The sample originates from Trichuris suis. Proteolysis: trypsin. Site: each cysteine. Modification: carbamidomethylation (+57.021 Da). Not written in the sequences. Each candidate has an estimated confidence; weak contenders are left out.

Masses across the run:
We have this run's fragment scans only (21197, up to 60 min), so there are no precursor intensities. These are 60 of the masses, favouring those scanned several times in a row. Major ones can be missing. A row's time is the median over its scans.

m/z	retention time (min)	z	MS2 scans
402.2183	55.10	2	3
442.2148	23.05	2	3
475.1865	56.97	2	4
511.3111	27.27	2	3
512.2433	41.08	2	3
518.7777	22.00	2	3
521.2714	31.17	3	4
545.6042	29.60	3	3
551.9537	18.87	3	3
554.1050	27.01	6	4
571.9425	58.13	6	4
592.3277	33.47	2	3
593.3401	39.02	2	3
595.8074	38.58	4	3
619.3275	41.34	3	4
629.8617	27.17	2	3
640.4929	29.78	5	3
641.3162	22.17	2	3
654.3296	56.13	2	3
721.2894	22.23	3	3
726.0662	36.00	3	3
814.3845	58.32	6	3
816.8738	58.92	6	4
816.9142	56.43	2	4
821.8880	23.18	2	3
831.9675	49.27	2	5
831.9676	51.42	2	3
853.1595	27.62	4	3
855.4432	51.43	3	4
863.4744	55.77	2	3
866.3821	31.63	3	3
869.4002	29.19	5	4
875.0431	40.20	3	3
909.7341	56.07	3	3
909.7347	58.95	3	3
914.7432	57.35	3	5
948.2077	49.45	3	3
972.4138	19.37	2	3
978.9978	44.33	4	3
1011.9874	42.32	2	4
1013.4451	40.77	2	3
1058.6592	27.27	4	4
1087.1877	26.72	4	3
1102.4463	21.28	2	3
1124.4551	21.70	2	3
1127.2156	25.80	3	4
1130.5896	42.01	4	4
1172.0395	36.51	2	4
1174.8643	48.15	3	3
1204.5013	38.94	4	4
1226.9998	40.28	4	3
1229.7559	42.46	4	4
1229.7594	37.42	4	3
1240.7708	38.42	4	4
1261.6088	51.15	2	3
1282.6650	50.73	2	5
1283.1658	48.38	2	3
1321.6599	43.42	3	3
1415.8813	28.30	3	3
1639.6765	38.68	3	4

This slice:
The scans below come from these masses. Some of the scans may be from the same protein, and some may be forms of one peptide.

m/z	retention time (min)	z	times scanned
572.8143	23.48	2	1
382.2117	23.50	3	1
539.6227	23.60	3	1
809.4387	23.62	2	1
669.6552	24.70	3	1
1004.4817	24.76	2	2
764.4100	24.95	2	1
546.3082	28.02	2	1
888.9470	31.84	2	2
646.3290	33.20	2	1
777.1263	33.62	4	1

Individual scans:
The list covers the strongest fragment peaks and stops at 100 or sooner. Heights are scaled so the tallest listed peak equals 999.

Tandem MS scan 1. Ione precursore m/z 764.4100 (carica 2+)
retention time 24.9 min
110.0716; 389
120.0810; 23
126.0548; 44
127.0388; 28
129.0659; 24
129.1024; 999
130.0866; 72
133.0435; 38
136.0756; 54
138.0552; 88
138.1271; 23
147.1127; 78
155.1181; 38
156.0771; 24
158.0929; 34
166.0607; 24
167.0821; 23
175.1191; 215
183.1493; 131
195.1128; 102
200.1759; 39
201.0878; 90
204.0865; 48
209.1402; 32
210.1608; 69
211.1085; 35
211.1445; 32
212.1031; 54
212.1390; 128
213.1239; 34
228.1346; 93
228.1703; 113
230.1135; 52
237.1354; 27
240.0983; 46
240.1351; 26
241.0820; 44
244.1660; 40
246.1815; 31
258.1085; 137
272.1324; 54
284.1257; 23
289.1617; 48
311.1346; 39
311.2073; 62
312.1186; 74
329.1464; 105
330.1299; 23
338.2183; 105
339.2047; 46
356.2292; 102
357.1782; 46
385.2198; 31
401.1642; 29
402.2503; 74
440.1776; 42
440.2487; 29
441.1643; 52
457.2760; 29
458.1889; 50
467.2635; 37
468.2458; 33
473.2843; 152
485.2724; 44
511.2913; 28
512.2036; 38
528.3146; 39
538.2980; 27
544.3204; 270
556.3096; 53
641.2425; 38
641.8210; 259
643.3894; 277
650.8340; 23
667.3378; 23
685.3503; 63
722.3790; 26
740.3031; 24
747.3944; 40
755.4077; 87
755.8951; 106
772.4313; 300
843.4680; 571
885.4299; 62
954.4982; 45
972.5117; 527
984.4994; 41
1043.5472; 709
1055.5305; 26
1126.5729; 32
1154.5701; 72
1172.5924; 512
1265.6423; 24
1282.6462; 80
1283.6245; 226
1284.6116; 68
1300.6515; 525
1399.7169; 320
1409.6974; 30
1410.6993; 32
Fragment assignments: 158.09 (y1-NH3+) | 175.12 (y1+) | 200.18 (a2+) | 201.09 (int(EA)) | 210.16 (b2-H2O+) | 211.14 (b2-NH3+) | 228.13 (int(VQ)) | 228.17 (b2+) | 230.11 (int(QE-CO)) | 240.10 (int(QE-H2O)) | 258.11 (int(QE)) | 272.13 (y2-NH3+) | 289.16 (y2+) | 311.13 (int(QEA-H2O)) | 312.12 (int(EAE-H2O)) | 329.15 (int(QEA)) | 330.13 (int(EAE)) | 338.22 (b3-H2O+) | 339.20 (b3-NH3+) | 356.23 (b3+) | 357.18 (int(VQE)) | 385.22 (y3-NH3+) | 401.16 (int(EAEA)) | 402.25 (y3+) | 457.28 (a4+) | 458.19 (int(QEAE)) | 467.26 (b4-H2O+) | 468.25 (b4-NH3+) | 473.28 (y4+) | 485.27 (b4+) | 528.31 (a5+) | 538.30 (b5-H2O+) | 544.32 (y5+) | 556.31 (b5+) | 641.82 (y12-H2O++) | 643.39 (y6+) | 650.83 (y12++) | 667.34 (b6-H2O+) | 685.35 (b6+) | 755.41 (parent-H2O++) | 755.90 (parent-NH3++) | 772.43 (y7+) | 843.47 (y8+) | 885.43 (b8+) | 954.50 (y9-H2O+) | 972.51 (y9+) | 984.50 (b9+) | 1043.55 (y10+) | 1055.53 (b10+) | 1126.57 (b11+) | 1154.57 (y11-H2O+) | 1172.59 (y11+) | 1282.65 (y12-H2O+) | 1283.62 (y12-NH3+) | 1300.65 (y12+) | 1399.72 (y13+)
Putative peptide: KVQEAEAEVAALNR
Chance of being right: 99%
Alternatives: -
From: Tropomyosin (M513_05923, A0A085M7L7)

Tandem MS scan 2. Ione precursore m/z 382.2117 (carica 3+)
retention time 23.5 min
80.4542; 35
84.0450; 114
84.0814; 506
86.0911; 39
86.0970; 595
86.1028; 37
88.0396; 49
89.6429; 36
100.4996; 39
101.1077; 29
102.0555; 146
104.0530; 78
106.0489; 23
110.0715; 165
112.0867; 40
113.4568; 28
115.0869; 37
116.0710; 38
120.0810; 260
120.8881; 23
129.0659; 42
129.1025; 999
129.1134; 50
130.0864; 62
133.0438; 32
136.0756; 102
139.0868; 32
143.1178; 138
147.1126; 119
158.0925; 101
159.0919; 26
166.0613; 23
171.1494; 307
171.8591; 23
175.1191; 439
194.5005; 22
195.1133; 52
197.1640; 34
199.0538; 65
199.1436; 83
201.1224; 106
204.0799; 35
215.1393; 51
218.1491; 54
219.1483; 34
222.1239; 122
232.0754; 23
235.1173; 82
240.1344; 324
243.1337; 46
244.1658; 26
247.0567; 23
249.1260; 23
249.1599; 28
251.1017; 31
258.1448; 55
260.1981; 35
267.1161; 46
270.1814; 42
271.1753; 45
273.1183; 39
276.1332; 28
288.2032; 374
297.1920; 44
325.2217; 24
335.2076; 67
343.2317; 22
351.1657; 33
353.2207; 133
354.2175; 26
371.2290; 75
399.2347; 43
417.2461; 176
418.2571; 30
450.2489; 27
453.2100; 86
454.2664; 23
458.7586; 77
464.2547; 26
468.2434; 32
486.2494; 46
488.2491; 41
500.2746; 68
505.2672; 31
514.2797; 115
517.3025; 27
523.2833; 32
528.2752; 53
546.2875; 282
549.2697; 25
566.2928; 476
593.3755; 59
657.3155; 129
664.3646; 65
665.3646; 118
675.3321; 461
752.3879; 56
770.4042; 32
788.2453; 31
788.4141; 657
Fragment assignments: 84.05 (imm E-H2O) | 84.08 (imm K-NH3) | 86.10 (imm L/I) | 101.11 (imm K) | 102.06 (imm E) | 112.09 (imm R-NH3) | 129.11 (imm R) | 158.09 (y1-NH3+) | 175.12 (y1+) | 201.12 (a2+) | 271.18 (y2-NH3+) | 288.20 (y2+) | 353.22 (int(EKL-H2O)) | 371.23 (int(EKL)) | 399.23 (y3-H2O+) | 417.25 (y3+) | 450.25 (y7-NH3++) | 458.76 (y7++) | 500.27 (int(EKLE)) | 514.28 (y8-H2O++) | 523.28 (y8++) | 528.28 (y4-H2O+) | 546.29 (y4+) | 657.32 (y5-H2O+) | 675.33 (y5+) | 770.40 (y6-H2O+) | 788.41 (y6+)
Putative peptide: VEKLEEELR
Chance of being right: 99%
Alternatives: -
From: Tropomyosin (M513_05923, A0A085M7L7)

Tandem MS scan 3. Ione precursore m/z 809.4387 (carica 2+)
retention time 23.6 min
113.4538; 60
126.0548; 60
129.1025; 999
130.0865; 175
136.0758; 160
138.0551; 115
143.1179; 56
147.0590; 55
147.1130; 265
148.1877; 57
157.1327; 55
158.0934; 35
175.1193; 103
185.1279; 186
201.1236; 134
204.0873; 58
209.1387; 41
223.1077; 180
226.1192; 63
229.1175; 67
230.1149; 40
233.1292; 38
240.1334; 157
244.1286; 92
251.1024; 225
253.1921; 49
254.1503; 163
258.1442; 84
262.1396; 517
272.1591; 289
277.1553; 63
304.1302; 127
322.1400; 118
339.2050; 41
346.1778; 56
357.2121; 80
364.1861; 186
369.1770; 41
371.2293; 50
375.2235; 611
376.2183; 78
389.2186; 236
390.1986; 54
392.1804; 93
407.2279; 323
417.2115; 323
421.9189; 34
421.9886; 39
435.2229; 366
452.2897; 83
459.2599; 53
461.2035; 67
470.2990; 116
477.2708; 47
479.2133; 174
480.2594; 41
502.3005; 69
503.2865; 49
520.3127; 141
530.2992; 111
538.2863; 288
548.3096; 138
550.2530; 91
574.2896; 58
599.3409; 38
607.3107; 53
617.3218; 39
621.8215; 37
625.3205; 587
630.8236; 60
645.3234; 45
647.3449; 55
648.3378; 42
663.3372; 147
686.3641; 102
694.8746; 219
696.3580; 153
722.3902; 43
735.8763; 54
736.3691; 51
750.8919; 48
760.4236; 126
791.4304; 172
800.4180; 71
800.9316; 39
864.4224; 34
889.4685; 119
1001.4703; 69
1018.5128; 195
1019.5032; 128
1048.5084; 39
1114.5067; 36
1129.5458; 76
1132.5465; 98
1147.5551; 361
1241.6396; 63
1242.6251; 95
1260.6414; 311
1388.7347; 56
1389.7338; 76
Fragment assignments: 129.10 (y1-H2O+) | 130.09 (y1-NH3+) | 147.11 (y1+) | 201.12 (a2+) | 229.12 (b2+) | 258.14 (y2-NH3+) | 339.21 (b3-H2O+) | 357.21 (b3+) | 371.23 (int(EKL)) | 376.22 (y3+) | 452.29 (b4-H2O+) | 470.30 (b4+) | 574.29 (y9++) | 599.34 (b5+) | 621.82 (y10-H2O++) | 630.82 (y10++) | 647.34 (y5+) | 663.34 (b11-NH3++) | 686.36 (y11-NH3++) | 694.87 (y11++) | 735.88 (b12++) | 760.42 (y6+) | 800.42 (parent-NH3++) | 889.47 (y7+) | 1018.51 (y8+) | 1129.55 (y9-H2O+) | 1147.56 (y9+) | 1241.64 (b10+) | 1242.63 (y10-H2O+) | 1260.64 (y10+) | 1388.73 (y11+) | 1389.73 (y11+ iso1)
Putative peptide: VEKLEEELRDTQK at M+1
Chance of being right: 90%
Alternatives: -
From: Tropomyosin (M513_05923, A0A085M7L7)

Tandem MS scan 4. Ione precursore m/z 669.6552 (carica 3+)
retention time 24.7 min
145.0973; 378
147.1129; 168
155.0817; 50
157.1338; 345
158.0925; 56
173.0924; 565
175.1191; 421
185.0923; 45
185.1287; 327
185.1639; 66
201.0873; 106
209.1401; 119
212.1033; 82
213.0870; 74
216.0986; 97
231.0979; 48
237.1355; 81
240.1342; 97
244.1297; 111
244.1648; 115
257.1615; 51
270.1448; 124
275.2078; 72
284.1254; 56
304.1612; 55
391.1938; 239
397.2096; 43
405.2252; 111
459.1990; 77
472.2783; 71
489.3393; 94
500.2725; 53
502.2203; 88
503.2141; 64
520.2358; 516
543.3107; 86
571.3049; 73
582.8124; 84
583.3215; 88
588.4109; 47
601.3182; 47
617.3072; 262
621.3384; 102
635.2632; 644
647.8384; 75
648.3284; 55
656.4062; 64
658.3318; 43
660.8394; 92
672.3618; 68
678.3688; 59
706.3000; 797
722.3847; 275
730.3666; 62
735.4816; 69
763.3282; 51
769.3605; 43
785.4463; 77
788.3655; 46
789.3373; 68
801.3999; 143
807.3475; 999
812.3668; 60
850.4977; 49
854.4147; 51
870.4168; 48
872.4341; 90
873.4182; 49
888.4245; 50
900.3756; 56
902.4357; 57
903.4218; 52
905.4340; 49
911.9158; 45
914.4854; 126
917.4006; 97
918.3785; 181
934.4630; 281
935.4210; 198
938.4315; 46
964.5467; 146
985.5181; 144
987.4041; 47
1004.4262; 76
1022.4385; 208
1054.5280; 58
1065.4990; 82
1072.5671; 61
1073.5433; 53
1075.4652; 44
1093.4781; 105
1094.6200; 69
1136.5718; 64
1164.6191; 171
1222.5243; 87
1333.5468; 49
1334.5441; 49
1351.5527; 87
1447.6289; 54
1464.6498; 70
Fragment assignments: 157.13 (a2+) | 158.09 (y1-NH3+) | 175.12 (y1+) | 185.13 (b2+) | 201.09 (int(EA)) | 213.09 (int(TE-H2O)) | 216.10 (int(SQ)) | 231.10 (int(TE)) | 304.16 (y2+) | 391.19 (y3+) | 397.21 (b4-H2O+) | 459.20 (y8-H2O++) | 472.28 (int(TEKL)) | 500.27 (int(EKLE)) | 502.22 (y4-H2O+) | 503.21 (y4-NH3+) | 520.24 (y4+) | 543.31 (b5+) | 635.26 (y5+) | 656.41 (b6+) | 706.30 (y6+) | 785.45 (b7+) | 788.37 (y14-NH3++) | 789.34 (y7-H2O+) | 807.35 (y7+) | 911.92 (y16++) | 914.49 (b8+) | 917.40 (y8-H2O+) | 918.38 (y8-NH3+) | 938.43 (y17-H2O++) | 985.52 (b9+) | 1004.43 (y9-H2O+) | 1022.44 (y9+) | 1075.47 (y10-H2O+) | 1093.48 (y10+) | 1222.52 (y11+) | 1333.55 (y12-H2O+) | 1334.54 (y12-NH3+) | 1351.55 (y12+) | 1447.63 (y13-NH3+) | 1464.65 (y13+)
Putative peptide: IATEKLEEASQTADESER
Chance of being right: 99%
Alternatives: -
From: Tropomyosin (M513_05923, A0A085M7L7)
Probably co-isolated: TAAENDFVTLKK [z=2] - 147.11 (y1+) | 173.09 (b2+) | 244.13 (b3+) | 275.21 (y2+) | 489.34 (y4+) | 588.41 (y5+) | 735.48 (y6+) | 964.55 (y8+) | 1164.62 (y10+)

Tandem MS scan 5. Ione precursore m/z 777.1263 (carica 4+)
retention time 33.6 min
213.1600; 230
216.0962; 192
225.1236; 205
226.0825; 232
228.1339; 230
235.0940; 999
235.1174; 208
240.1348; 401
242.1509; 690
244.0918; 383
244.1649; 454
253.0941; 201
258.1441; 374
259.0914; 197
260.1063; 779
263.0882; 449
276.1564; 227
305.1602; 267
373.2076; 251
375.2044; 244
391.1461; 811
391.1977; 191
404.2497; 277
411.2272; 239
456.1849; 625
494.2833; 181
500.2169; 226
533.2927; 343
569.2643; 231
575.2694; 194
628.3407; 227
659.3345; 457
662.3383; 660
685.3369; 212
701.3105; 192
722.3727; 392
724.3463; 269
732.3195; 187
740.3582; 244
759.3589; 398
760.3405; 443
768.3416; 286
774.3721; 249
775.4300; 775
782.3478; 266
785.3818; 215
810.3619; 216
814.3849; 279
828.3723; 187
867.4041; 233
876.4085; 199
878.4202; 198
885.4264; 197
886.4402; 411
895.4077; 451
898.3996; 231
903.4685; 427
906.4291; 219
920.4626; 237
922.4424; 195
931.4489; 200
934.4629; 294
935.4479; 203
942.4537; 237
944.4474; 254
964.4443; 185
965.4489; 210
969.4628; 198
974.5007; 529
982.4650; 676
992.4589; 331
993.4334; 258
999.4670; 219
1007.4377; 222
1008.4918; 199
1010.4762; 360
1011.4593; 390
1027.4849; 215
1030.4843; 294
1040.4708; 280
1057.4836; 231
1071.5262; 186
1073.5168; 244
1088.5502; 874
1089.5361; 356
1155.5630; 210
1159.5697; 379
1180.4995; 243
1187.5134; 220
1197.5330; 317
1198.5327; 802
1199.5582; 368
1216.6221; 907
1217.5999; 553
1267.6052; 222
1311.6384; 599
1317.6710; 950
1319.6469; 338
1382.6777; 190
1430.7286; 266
Fragment assignments: 235.09 (a2+) | 258.14 (y2-H2O+) | 263.09 (b2+) | 276.16 (y2+) | 391.15 (b3+) | 404.25 (y3+) | 533.29 (y4+) | 659.33 (y12++) | 662.34 (y5+) | 775.43 (y6+) | 886.44 (y7-NH3+) | 903.47 (y7+) | 935.45 (y17-H2O++) | 965.45 (b17-NH3++) | 974.50 (y8+) | 1057.48 (b19-H2O++) | 1071.53 (y9-NH3+) | 1088.55 (y9+) | 1216.62 (y11+) | 1317.67 (y12+) | 1430.73 (y13+)
Putative peptide: MMQVENELDKAQEELTGANAQLEEKEK
Chance of being right: 99%
Alternatives: -
From: Tropomyosin (M513_05923, A0A085M7L7)

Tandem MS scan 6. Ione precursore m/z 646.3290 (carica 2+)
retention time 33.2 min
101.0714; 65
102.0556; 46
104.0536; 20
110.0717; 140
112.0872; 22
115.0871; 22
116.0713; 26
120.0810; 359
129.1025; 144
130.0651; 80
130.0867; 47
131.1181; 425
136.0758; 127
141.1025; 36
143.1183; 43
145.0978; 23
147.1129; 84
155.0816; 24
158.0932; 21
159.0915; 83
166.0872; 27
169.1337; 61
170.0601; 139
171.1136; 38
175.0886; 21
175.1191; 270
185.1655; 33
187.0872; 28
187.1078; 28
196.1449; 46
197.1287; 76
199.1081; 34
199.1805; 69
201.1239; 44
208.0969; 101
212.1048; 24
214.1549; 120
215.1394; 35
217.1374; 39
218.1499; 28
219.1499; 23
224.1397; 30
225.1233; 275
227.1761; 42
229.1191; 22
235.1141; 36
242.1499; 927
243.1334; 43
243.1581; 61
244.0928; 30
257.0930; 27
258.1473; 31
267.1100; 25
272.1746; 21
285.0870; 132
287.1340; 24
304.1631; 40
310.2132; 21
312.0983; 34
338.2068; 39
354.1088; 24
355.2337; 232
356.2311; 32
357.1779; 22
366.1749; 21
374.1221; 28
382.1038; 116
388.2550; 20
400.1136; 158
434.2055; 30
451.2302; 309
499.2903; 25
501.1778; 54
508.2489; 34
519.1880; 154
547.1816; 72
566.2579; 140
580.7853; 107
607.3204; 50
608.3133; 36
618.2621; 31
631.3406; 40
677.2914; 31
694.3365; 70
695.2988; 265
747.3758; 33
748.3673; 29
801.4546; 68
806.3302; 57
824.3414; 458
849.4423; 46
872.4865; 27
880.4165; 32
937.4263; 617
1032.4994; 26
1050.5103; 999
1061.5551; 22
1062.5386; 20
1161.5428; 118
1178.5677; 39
Fragment assignments: 101.07 (imm Q) | 102.06 (imm E) | 112.09 (imm R-NH3) | 120.08 (imm F) | 158.09 (y1-NH3+) | 175.12 (y1+) | 199.18 (int(LL-CO)) | 214.15 (a2+) | 215.14 (int(LE-CO)) | 224.14 (b2-H2O+) | 225.12 (b2-NH3+) | 227.18 (int(LL)) | 242.15 (b2+) | 243.13 (int(LE)) | 287.13 (y2-NH3+) | 304.16 (y2+) | 338.21 (b3-NH3+) | 355.23 (b3+) | 374.12 (int(EED)) | 434.21 (y3-NH3+) | 451.23 (y3+) | 566.26 (y4+) | 580.79 (y9-H2O++) | 677.29 (y5-H2O+) | 695.30 (y5+) | 806.33 (y6-H2O+) | 824.34 (y6+) | 937.43 (y7+) | 1032.50 (y8-H2O+) | 1050.51 (y8+) | 1161.54 (y9-NH3+) | 1178.57 (y9+)
Putative peptide: IQLLEEDFER
Chance of being right: 99%
Alternatives: -
From: Tropomyosin (M513_05923, A0A085M7L7)

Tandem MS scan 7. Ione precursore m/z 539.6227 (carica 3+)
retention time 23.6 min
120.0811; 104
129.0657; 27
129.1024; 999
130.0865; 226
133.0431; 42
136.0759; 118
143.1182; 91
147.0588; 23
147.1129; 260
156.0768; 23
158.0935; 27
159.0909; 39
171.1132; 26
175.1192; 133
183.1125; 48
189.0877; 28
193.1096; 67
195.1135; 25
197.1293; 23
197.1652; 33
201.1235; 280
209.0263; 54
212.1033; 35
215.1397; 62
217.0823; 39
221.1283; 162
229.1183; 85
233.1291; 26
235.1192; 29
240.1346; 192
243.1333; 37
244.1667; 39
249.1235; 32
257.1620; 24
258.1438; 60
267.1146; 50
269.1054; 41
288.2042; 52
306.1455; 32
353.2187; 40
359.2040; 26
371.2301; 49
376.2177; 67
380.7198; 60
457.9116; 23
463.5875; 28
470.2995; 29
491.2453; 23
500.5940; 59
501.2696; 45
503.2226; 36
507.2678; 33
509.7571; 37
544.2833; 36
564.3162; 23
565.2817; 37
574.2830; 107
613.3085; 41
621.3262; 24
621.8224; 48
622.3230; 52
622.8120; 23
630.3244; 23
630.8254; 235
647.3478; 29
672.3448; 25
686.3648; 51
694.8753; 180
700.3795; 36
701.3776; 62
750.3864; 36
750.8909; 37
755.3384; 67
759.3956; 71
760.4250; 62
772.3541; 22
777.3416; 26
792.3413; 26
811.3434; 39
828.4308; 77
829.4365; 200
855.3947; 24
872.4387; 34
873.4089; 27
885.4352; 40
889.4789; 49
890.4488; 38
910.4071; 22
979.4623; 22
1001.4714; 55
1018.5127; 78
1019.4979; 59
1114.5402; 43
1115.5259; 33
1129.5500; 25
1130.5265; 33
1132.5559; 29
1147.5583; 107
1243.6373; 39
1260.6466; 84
Relative to scan 2, this peptide measures about 472.23 Da heavier. Moved by the same mass: that scan's y1+ to 647.35 (y5+ here), y2+ to 760.43 (y6+ here), y3+ to 889.48 (y7+ here), y4+ to 1018.51 (y8+ here), y5+ to 1147.56 (y9+ here).
Fragment assignments: 129.10 (y1-H2O+) | 130.09 (y1-NH3+) | 147.11 (y1+) | 201.12 (a2+) | 229.12 (b2+) | 257.16 (y2-H2O+) | 258.14 (y2-NH3+) | 353.22 (int(EKL-H2O)) | 371.23 (int(EKL)) | 376.22 (y3+) | 380.72 (y6++) | 463.59 (y11+++) | 470.30 (b4+) | 491.25 (y4+) | 509.76 (y8++) | 565.28 (y9-H2O++) | 574.28 (y9++) | 621.33 (b10++) | 621.82 (y10-H2O++) | 622.32 (y10-H2O++ iso1) | 630.32 (y5-NH3+) | 630.83 (y10++) | 647.35 (y5+) | 686.36 (y11-NH3++) | 694.88 (y11++) | 750.39 (y12-H2O++) | 750.89 (y12-NH3++) | 759.40 (y12++) | 760.43 (y6+) | 872.44 (y7-NH3+) | 889.48 (y7+) | 1018.51 (y8+) | 1129.55 (y9-H2O+) | 1130.53 (y9-NH3+) | 1147.56 (y9+) | 1260.65 (y10+)
Putative peptide: VEKLEEELRDTQK
Chance of being right: 99%
Alternatives: -
From: Tropomyosin (M513_05923, A0A085M7L7)

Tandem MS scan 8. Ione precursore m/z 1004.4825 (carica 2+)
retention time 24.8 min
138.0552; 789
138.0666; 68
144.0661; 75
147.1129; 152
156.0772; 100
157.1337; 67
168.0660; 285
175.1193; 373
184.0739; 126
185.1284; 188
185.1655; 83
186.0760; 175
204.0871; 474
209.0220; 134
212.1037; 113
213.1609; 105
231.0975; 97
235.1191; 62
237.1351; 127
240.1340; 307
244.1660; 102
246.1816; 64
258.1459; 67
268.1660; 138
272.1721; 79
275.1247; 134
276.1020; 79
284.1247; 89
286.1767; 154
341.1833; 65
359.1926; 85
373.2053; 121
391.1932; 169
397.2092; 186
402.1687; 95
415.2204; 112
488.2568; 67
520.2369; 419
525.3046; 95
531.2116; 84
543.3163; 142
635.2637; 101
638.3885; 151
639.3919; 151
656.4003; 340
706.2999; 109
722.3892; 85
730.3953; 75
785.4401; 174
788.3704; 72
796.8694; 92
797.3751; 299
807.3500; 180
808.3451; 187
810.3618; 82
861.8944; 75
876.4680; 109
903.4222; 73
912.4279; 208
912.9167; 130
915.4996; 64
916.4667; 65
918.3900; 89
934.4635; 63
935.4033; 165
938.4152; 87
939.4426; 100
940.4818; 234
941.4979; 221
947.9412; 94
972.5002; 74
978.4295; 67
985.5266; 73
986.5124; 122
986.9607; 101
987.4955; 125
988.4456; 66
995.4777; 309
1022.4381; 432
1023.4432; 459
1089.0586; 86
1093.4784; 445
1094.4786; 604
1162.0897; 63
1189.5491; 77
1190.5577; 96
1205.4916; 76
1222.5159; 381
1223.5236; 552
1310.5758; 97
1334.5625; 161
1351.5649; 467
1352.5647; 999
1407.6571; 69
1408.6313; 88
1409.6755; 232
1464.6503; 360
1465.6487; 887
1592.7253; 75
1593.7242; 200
Fragment assignments: 157.13 (a2+) | 175.12 (y1+) | 185.13 (b2+) | 268.17 (b3-H2O+) | 286.18 (b3+) | 341.18 (int(TEK-H2O)) | 359.19 (int(TEK)) | 391.19 (y3+) | 397.21 (b4-H2O+) | 415.22 (b4+) | 520.24 (y4+) | 525.30 (b5-H2O+) | 543.32 (b5+) | 635.26 (y5+) | 638.39 (b6-H2O+) | 639.39 (b6-H2O+ iso1) | 656.40 (b6+) | 706.30 (y6+) | 785.44 (b7+) | 788.37 (y14-NH3++) | 796.87 (y14++) | 797.38 (y14++ iso1) | 807.35 (y7+) | 918.39 (y8-NH3+) | 935.40 (y8+) | 985.53 (b9+) | 995.48 (parent-NH3++) | 1022.44 (y9+) | 1023.44 (y9+ iso1) | 1093.48 (y10+) | 1094.48 (y10+ iso1) | 1205.49 (y11-NH3+) | 1222.52 (y11+) | 1223.52 (y11+ iso1) | 1351.56 (y12+) | 1352.56 (y12+ iso1) | 1464.65 (y13+) | 1465.65 (y13+ iso1) | 1592.73 (y14+) | 1593.72 (y14+ iso1)
Putative peptide: IATEKLEEASQTADESER at M+1
Chance of being right: 99%
Alternatives: -
From: Tropomyosin (M513_05923, A0A085M7L7)

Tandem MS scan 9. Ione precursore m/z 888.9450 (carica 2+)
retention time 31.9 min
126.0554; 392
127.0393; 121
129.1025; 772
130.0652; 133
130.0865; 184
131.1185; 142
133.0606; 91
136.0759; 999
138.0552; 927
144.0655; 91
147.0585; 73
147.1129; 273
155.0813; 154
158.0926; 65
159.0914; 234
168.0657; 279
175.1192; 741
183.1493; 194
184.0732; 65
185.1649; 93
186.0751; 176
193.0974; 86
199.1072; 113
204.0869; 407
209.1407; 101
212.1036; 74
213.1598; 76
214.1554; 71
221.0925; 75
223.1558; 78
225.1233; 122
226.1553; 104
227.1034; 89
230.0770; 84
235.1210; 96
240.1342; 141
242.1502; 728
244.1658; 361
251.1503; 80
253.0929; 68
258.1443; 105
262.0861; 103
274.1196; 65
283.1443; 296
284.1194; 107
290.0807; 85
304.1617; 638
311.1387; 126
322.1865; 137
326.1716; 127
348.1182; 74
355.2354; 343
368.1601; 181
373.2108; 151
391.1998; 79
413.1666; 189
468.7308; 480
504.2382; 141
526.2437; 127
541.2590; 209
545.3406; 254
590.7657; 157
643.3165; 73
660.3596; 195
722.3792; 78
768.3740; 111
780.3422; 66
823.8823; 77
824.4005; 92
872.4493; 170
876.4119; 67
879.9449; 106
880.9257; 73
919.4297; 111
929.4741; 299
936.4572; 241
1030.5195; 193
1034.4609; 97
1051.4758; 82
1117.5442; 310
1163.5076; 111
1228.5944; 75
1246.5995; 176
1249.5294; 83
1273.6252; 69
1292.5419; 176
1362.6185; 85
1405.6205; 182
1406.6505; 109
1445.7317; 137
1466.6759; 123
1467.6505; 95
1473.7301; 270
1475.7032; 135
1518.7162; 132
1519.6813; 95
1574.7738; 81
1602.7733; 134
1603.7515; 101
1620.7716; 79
Relative to scan 6, the neutral mass is about 485.23 Da heavier. Recurring here: scan 6's b2+, b3+, y1+ and y2+. Shifted by that mass: that scan's y3+ to 936.46 (y7+ here), y4+ to 1051.48 (y8+ here).
Fragment assignments: 158.09 (y1-NH3+) | 175.12 (y1+) | 214.16 (a2+) | 225.12 (b2-NH3+) | 242.15 (b2+) | 304.16 (y2+) | 355.24 (b3+) | 468.73 (y7++) | 504.24 (y4+) | 526.24 (y8++) | 590.77 (y9++) | 643.32 (y5-NH3+) | 768.37 (y12++) | 823.88 (y13-NH3++) | 824.40 (b7-NH3+) | 879.94 (parent-H2O++) | 919.43 (y7-NH3+) | 936.46 (y7+) | 1034.46 (y8-NH3+) | 1051.48 (y8+) | 1117.54 (b9+) | 1163.51 (y9-NH3+) | 1273.63 (b10+) | 1292.54 (y10-NH3+) | 1405.62 (y11-NH3+) | 1445.73 (a12+) | 1473.73 (b12+) | 1518.72 (y12-NH3+) | 1574.77 (a13+) | 1602.77 (b13+)
Putative peptide: IQLLEEDFERAEER
Chance of being right: 99%
Alternatives: -
From: Tropomyosin (M513_05923, A0A085M7L7)
Probably co-isolated: FYGYQSTGPDDGVTLR [z=2] - 311.14 (b2+) | 368.16 (b3+) | 545.34 (y5+) | 872.45 (y8+) | 929.47 (y9+) | 1030.52 (y10+)

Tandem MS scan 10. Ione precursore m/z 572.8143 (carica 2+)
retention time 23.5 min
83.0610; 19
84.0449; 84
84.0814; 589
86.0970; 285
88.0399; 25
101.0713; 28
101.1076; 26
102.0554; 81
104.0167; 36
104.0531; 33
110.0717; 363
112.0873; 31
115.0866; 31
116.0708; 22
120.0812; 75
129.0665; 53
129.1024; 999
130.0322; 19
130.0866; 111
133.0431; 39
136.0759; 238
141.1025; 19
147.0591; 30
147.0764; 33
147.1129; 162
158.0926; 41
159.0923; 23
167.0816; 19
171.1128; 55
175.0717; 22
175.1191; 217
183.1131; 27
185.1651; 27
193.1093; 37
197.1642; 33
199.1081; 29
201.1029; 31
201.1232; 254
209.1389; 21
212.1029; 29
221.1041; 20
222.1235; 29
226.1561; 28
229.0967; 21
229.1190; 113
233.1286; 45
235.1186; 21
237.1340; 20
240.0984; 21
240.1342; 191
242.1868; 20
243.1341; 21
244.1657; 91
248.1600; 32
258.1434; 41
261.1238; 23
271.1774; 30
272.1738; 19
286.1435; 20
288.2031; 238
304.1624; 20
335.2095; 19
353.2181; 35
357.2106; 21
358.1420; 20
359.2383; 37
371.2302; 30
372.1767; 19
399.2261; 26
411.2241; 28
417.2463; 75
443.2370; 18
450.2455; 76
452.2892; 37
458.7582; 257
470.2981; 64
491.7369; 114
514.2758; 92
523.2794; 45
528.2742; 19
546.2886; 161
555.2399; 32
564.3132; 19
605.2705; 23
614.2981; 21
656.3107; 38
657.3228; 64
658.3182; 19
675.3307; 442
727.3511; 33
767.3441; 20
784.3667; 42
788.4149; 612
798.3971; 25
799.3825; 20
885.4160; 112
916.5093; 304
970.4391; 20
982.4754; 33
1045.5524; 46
The same neutral mass as scan 2, in a different charge state and at about the same time. Shared peaks include scan 2's y1+, y2+, y3+, y4+, y5+, y6+, y7++ and y8++.
Fragment assignments: 84.04 (imm E-H2O) | 84.08 (imm K-NH3) | 86.10 (imm L/I) | 101.11 (imm K) | 102.06 (imm E) | 112.09 (imm R-NH3) | 158.09 (y1-NH3+) | 175.12 (y1+) | 201.12 (a2+) | 229.12 (b2+) | 240.13 (int(EK-H2O)) | 242.19 (int(KL)) | 243.13 (int(LE)) | 258.14 (int(EK)) | 271.18 (y2-NH3+) | 288.20 (y2+) | 353.22 (int(EKL-H2O)) | 357.21 (b3+) | 371.23 (int(EKL)) | 372.18 (int(LEE)) | 417.25 (y3+) | 450.25 (y7-NH3++) | 452.29 (b4-H2O+) | 458.76 (y7++) | 470.30 (b4+) | 514.28 (y8-H2O++) | 523.28 (y8++) | 528.27 (y4-H2O+) | 546.29 (y4+) | 657.32 (y5-H2O+) | 675.33 (y5+) | 788.41 (y6+) | 916.51 (y7+) | 1045.55 (y8+)
Putative peptide: VEKLEEELR
Chance of being right: 99%
Alternatives: -
From: Tropomyosin (M513_05923, A0A085M7L7)

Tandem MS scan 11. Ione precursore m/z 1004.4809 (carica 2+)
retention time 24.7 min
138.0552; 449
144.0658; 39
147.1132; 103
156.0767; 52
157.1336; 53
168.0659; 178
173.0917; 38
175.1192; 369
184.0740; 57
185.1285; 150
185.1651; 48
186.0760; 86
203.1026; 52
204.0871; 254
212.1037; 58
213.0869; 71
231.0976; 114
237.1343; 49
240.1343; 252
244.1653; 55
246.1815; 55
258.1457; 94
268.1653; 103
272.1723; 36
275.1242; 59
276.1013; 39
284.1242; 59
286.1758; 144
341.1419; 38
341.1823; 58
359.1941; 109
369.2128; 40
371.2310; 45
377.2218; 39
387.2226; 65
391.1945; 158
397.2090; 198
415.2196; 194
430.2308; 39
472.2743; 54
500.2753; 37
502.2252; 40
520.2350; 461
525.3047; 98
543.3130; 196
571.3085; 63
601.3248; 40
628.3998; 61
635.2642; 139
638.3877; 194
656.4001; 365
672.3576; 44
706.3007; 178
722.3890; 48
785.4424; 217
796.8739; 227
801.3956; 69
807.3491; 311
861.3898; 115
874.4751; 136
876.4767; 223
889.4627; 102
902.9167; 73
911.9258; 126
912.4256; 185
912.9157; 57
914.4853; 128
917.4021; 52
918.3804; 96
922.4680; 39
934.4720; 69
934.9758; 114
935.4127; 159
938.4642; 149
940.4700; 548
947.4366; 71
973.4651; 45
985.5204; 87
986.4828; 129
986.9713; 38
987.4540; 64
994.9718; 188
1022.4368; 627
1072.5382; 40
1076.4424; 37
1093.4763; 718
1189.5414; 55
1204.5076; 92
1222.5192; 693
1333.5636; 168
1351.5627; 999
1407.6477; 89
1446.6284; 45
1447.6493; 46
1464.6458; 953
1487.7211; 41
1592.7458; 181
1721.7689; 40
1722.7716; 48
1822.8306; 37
Fragment assignments: 157.13 (a2+) | 173.09 (int(AT)) | 175.12 (y1+) | 185.13 (b2+) | 203.10 (int(TE-CO)) | 213.09 (int(TE-H2O)) | 231.10 (int(TE)) | 240.13 (int(EK-H2O)) | 258.15 (int(EK)) | 268.17 (b3-H2O+) | 286.18 (b3+) | 341.18 (int(TEK-H2O)) | 359.19 (int(TEK)) | 371.23 (int(EKL)) | 387.22 (a4+) | 391.19 (y3+) | 397.21 (b4-H2O+) | 415.22 (b4+) | 430.23 (int(ATEK)) | 472.27 (int(TEKL)) | 500.28 (int(EKLE)) | 502.23 (y4-H2O+) | 520.24 (y4+) | 525.30 (b5-H2O+) | 543.31 (b5+) | 628.40 (a6+) | 635.26 (y5+) | 638.39 (b6-H2O+) | 656.40 (b6+) | 706.30 (y6+) | 785.44 (b7+) | 796.87 (y14++) | 807.35 (y7+) | 861.39 (y15++) | 902.92 (y16-H2O++) | 911.93 (y16++) | 912.43 (y16++ iso1) | 914.49 (b8+) | 917.40 (y8-H2O+) | 918.38 (y8-NH3+) | 935.41 (y8+) | 947.44 (y17++) | 985.52 (b9+) | 994.97 (parent-H2O++) | 1022.44 (y9+) | 1076.44 (y10-NH3+) | 1093.48 (y10+) | 1204.51 (y11-H2O+) | 1222.52 (y11+) | 1333.56 (y12-H2O+) | 1351.56 (y12+) | 1446.63 (y13-H2O+) | 1464.65 (y13+) | 1487.72 (b14+) | 1592.75 (y14+) | 1721.77 (y15+) | 1722.77 (y15+ iso1) | 1822.83 (y16+)
Putative peptide: IATEKLEEASQTADESER at M+1
Chance of being right: 99%
Alternatives: -
From: Tropomyosin (M513_05923, A0A085M7L7)

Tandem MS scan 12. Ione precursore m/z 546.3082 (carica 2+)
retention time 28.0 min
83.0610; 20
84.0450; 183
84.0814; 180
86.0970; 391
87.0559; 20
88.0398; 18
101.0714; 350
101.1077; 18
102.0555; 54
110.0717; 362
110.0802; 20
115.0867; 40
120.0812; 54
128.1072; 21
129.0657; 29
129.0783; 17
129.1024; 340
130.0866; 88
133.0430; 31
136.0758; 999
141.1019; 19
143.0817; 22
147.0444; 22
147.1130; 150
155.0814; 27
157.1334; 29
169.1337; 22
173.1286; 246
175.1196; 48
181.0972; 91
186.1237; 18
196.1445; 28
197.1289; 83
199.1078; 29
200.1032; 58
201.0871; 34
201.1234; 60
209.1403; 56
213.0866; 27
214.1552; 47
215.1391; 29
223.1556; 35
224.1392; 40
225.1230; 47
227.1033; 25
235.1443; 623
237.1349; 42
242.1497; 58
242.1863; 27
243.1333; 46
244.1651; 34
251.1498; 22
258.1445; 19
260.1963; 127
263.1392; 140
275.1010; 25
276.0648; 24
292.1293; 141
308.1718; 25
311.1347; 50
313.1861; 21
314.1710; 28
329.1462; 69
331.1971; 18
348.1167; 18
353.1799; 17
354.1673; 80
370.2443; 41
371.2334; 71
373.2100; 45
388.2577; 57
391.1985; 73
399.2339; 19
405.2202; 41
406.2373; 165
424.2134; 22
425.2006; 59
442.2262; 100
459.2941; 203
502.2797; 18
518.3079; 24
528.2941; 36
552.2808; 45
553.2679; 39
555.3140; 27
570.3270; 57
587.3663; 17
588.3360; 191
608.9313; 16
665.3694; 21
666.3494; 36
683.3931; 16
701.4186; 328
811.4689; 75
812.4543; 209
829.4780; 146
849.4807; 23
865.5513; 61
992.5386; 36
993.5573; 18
Fragment assignments: 84.05 (imm E-H2O) | 84.08 (imm K-NH3) | 86.10 (imm L/I) | 101.07 (imm Q) | 101.11 (imm K) | 102.06 (imm E) | 129.10 (y1-H2O+) | 130.09 (y1-NH3+) | 136.08 (imm Y) | 147.11 (y1+) | 200.10 (int(AQ)) | 201.09 (int(EA)) | 214.16 (int(QL-CO)) | 215.14 (int(LE-CO)) | 225.12 (int(LE-H2O)) | 235.14 (a2+) | 242.15 (int(QL)) | 242.19 (y2-H2O+) | 243.13 (int(LE)) | 260.20 (y2+) | 263.14 (b2+) | 292.13 (int(YQ)) | 311.13 (int(EAQ-H2O)) | 313.19 (int(AQL)) | 314.17 (int(LEA)) | 329.15 (int(EAQ)) | 370.24 (y3-H2O+) | 371.23 (y3-NH3+) | 388.26 (y3+) | 391.20 (b3+) | 406.24 (y7-H2O++) | 459.29 (y4+) | 570.33 (y5-H2O+) | 588.34 (y5+) | 701.42 (y6+) | 811.47 (y7-H2O+) | 812.45 (y7-NH3+) | 829.48 (y7+) | 992.54 (y8+)
Putative peptide: VYQLEAQLK
Chance of being right: 99%
Alternatives: -
From: Tropomyosin (M513_05923, A0A085M7L7)

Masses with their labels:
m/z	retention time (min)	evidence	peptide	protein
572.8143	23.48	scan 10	VEKLEEELR	Tropomyosin (A0A085M7L7)
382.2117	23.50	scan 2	VEKLEEELR	Tropomyosin (A0A085M7L7)
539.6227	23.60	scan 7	VEKLEEELRDTQK	Tropomyosin (A0A085M7L7)
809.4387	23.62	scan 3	VEKLEEELRDTQK at M+1	Tropomyosin (A0A085M7L7)
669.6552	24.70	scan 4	IATEKLEEASQTADESER	Tropomyosin (A0A085M7L7)
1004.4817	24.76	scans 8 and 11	IATEKLEEASQTADESER at M+1	Tropomyosin (A0A085M7L7)
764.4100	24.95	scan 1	KVQEAEAEVAALNR	Tropomyosin (A0A085M7L7)
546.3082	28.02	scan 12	VYQLEAQLK	Tropomyosin (A0A085M7L7)
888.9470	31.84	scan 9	IQLLEEDFERAEER	Tropomyosin (A0A085M7L7)
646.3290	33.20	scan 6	IQLLEEDFER	Tropomyosin (A0A085M7L7)
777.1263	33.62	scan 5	MMQVENELDKAQEELTGANAQLEEKEK	Tropomyosin (A0A085M7L7)

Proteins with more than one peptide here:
- Scans 1, 2, 3, 4, 5, 6, 7, 8, 9, 10, 11 and 12: 8 peptides of Tropomyosin (M513_05923, A0A085M7L7). These scans cover residues 36-48, 50-90, 92-105, 108-125 and 141-149 of its 709 residues.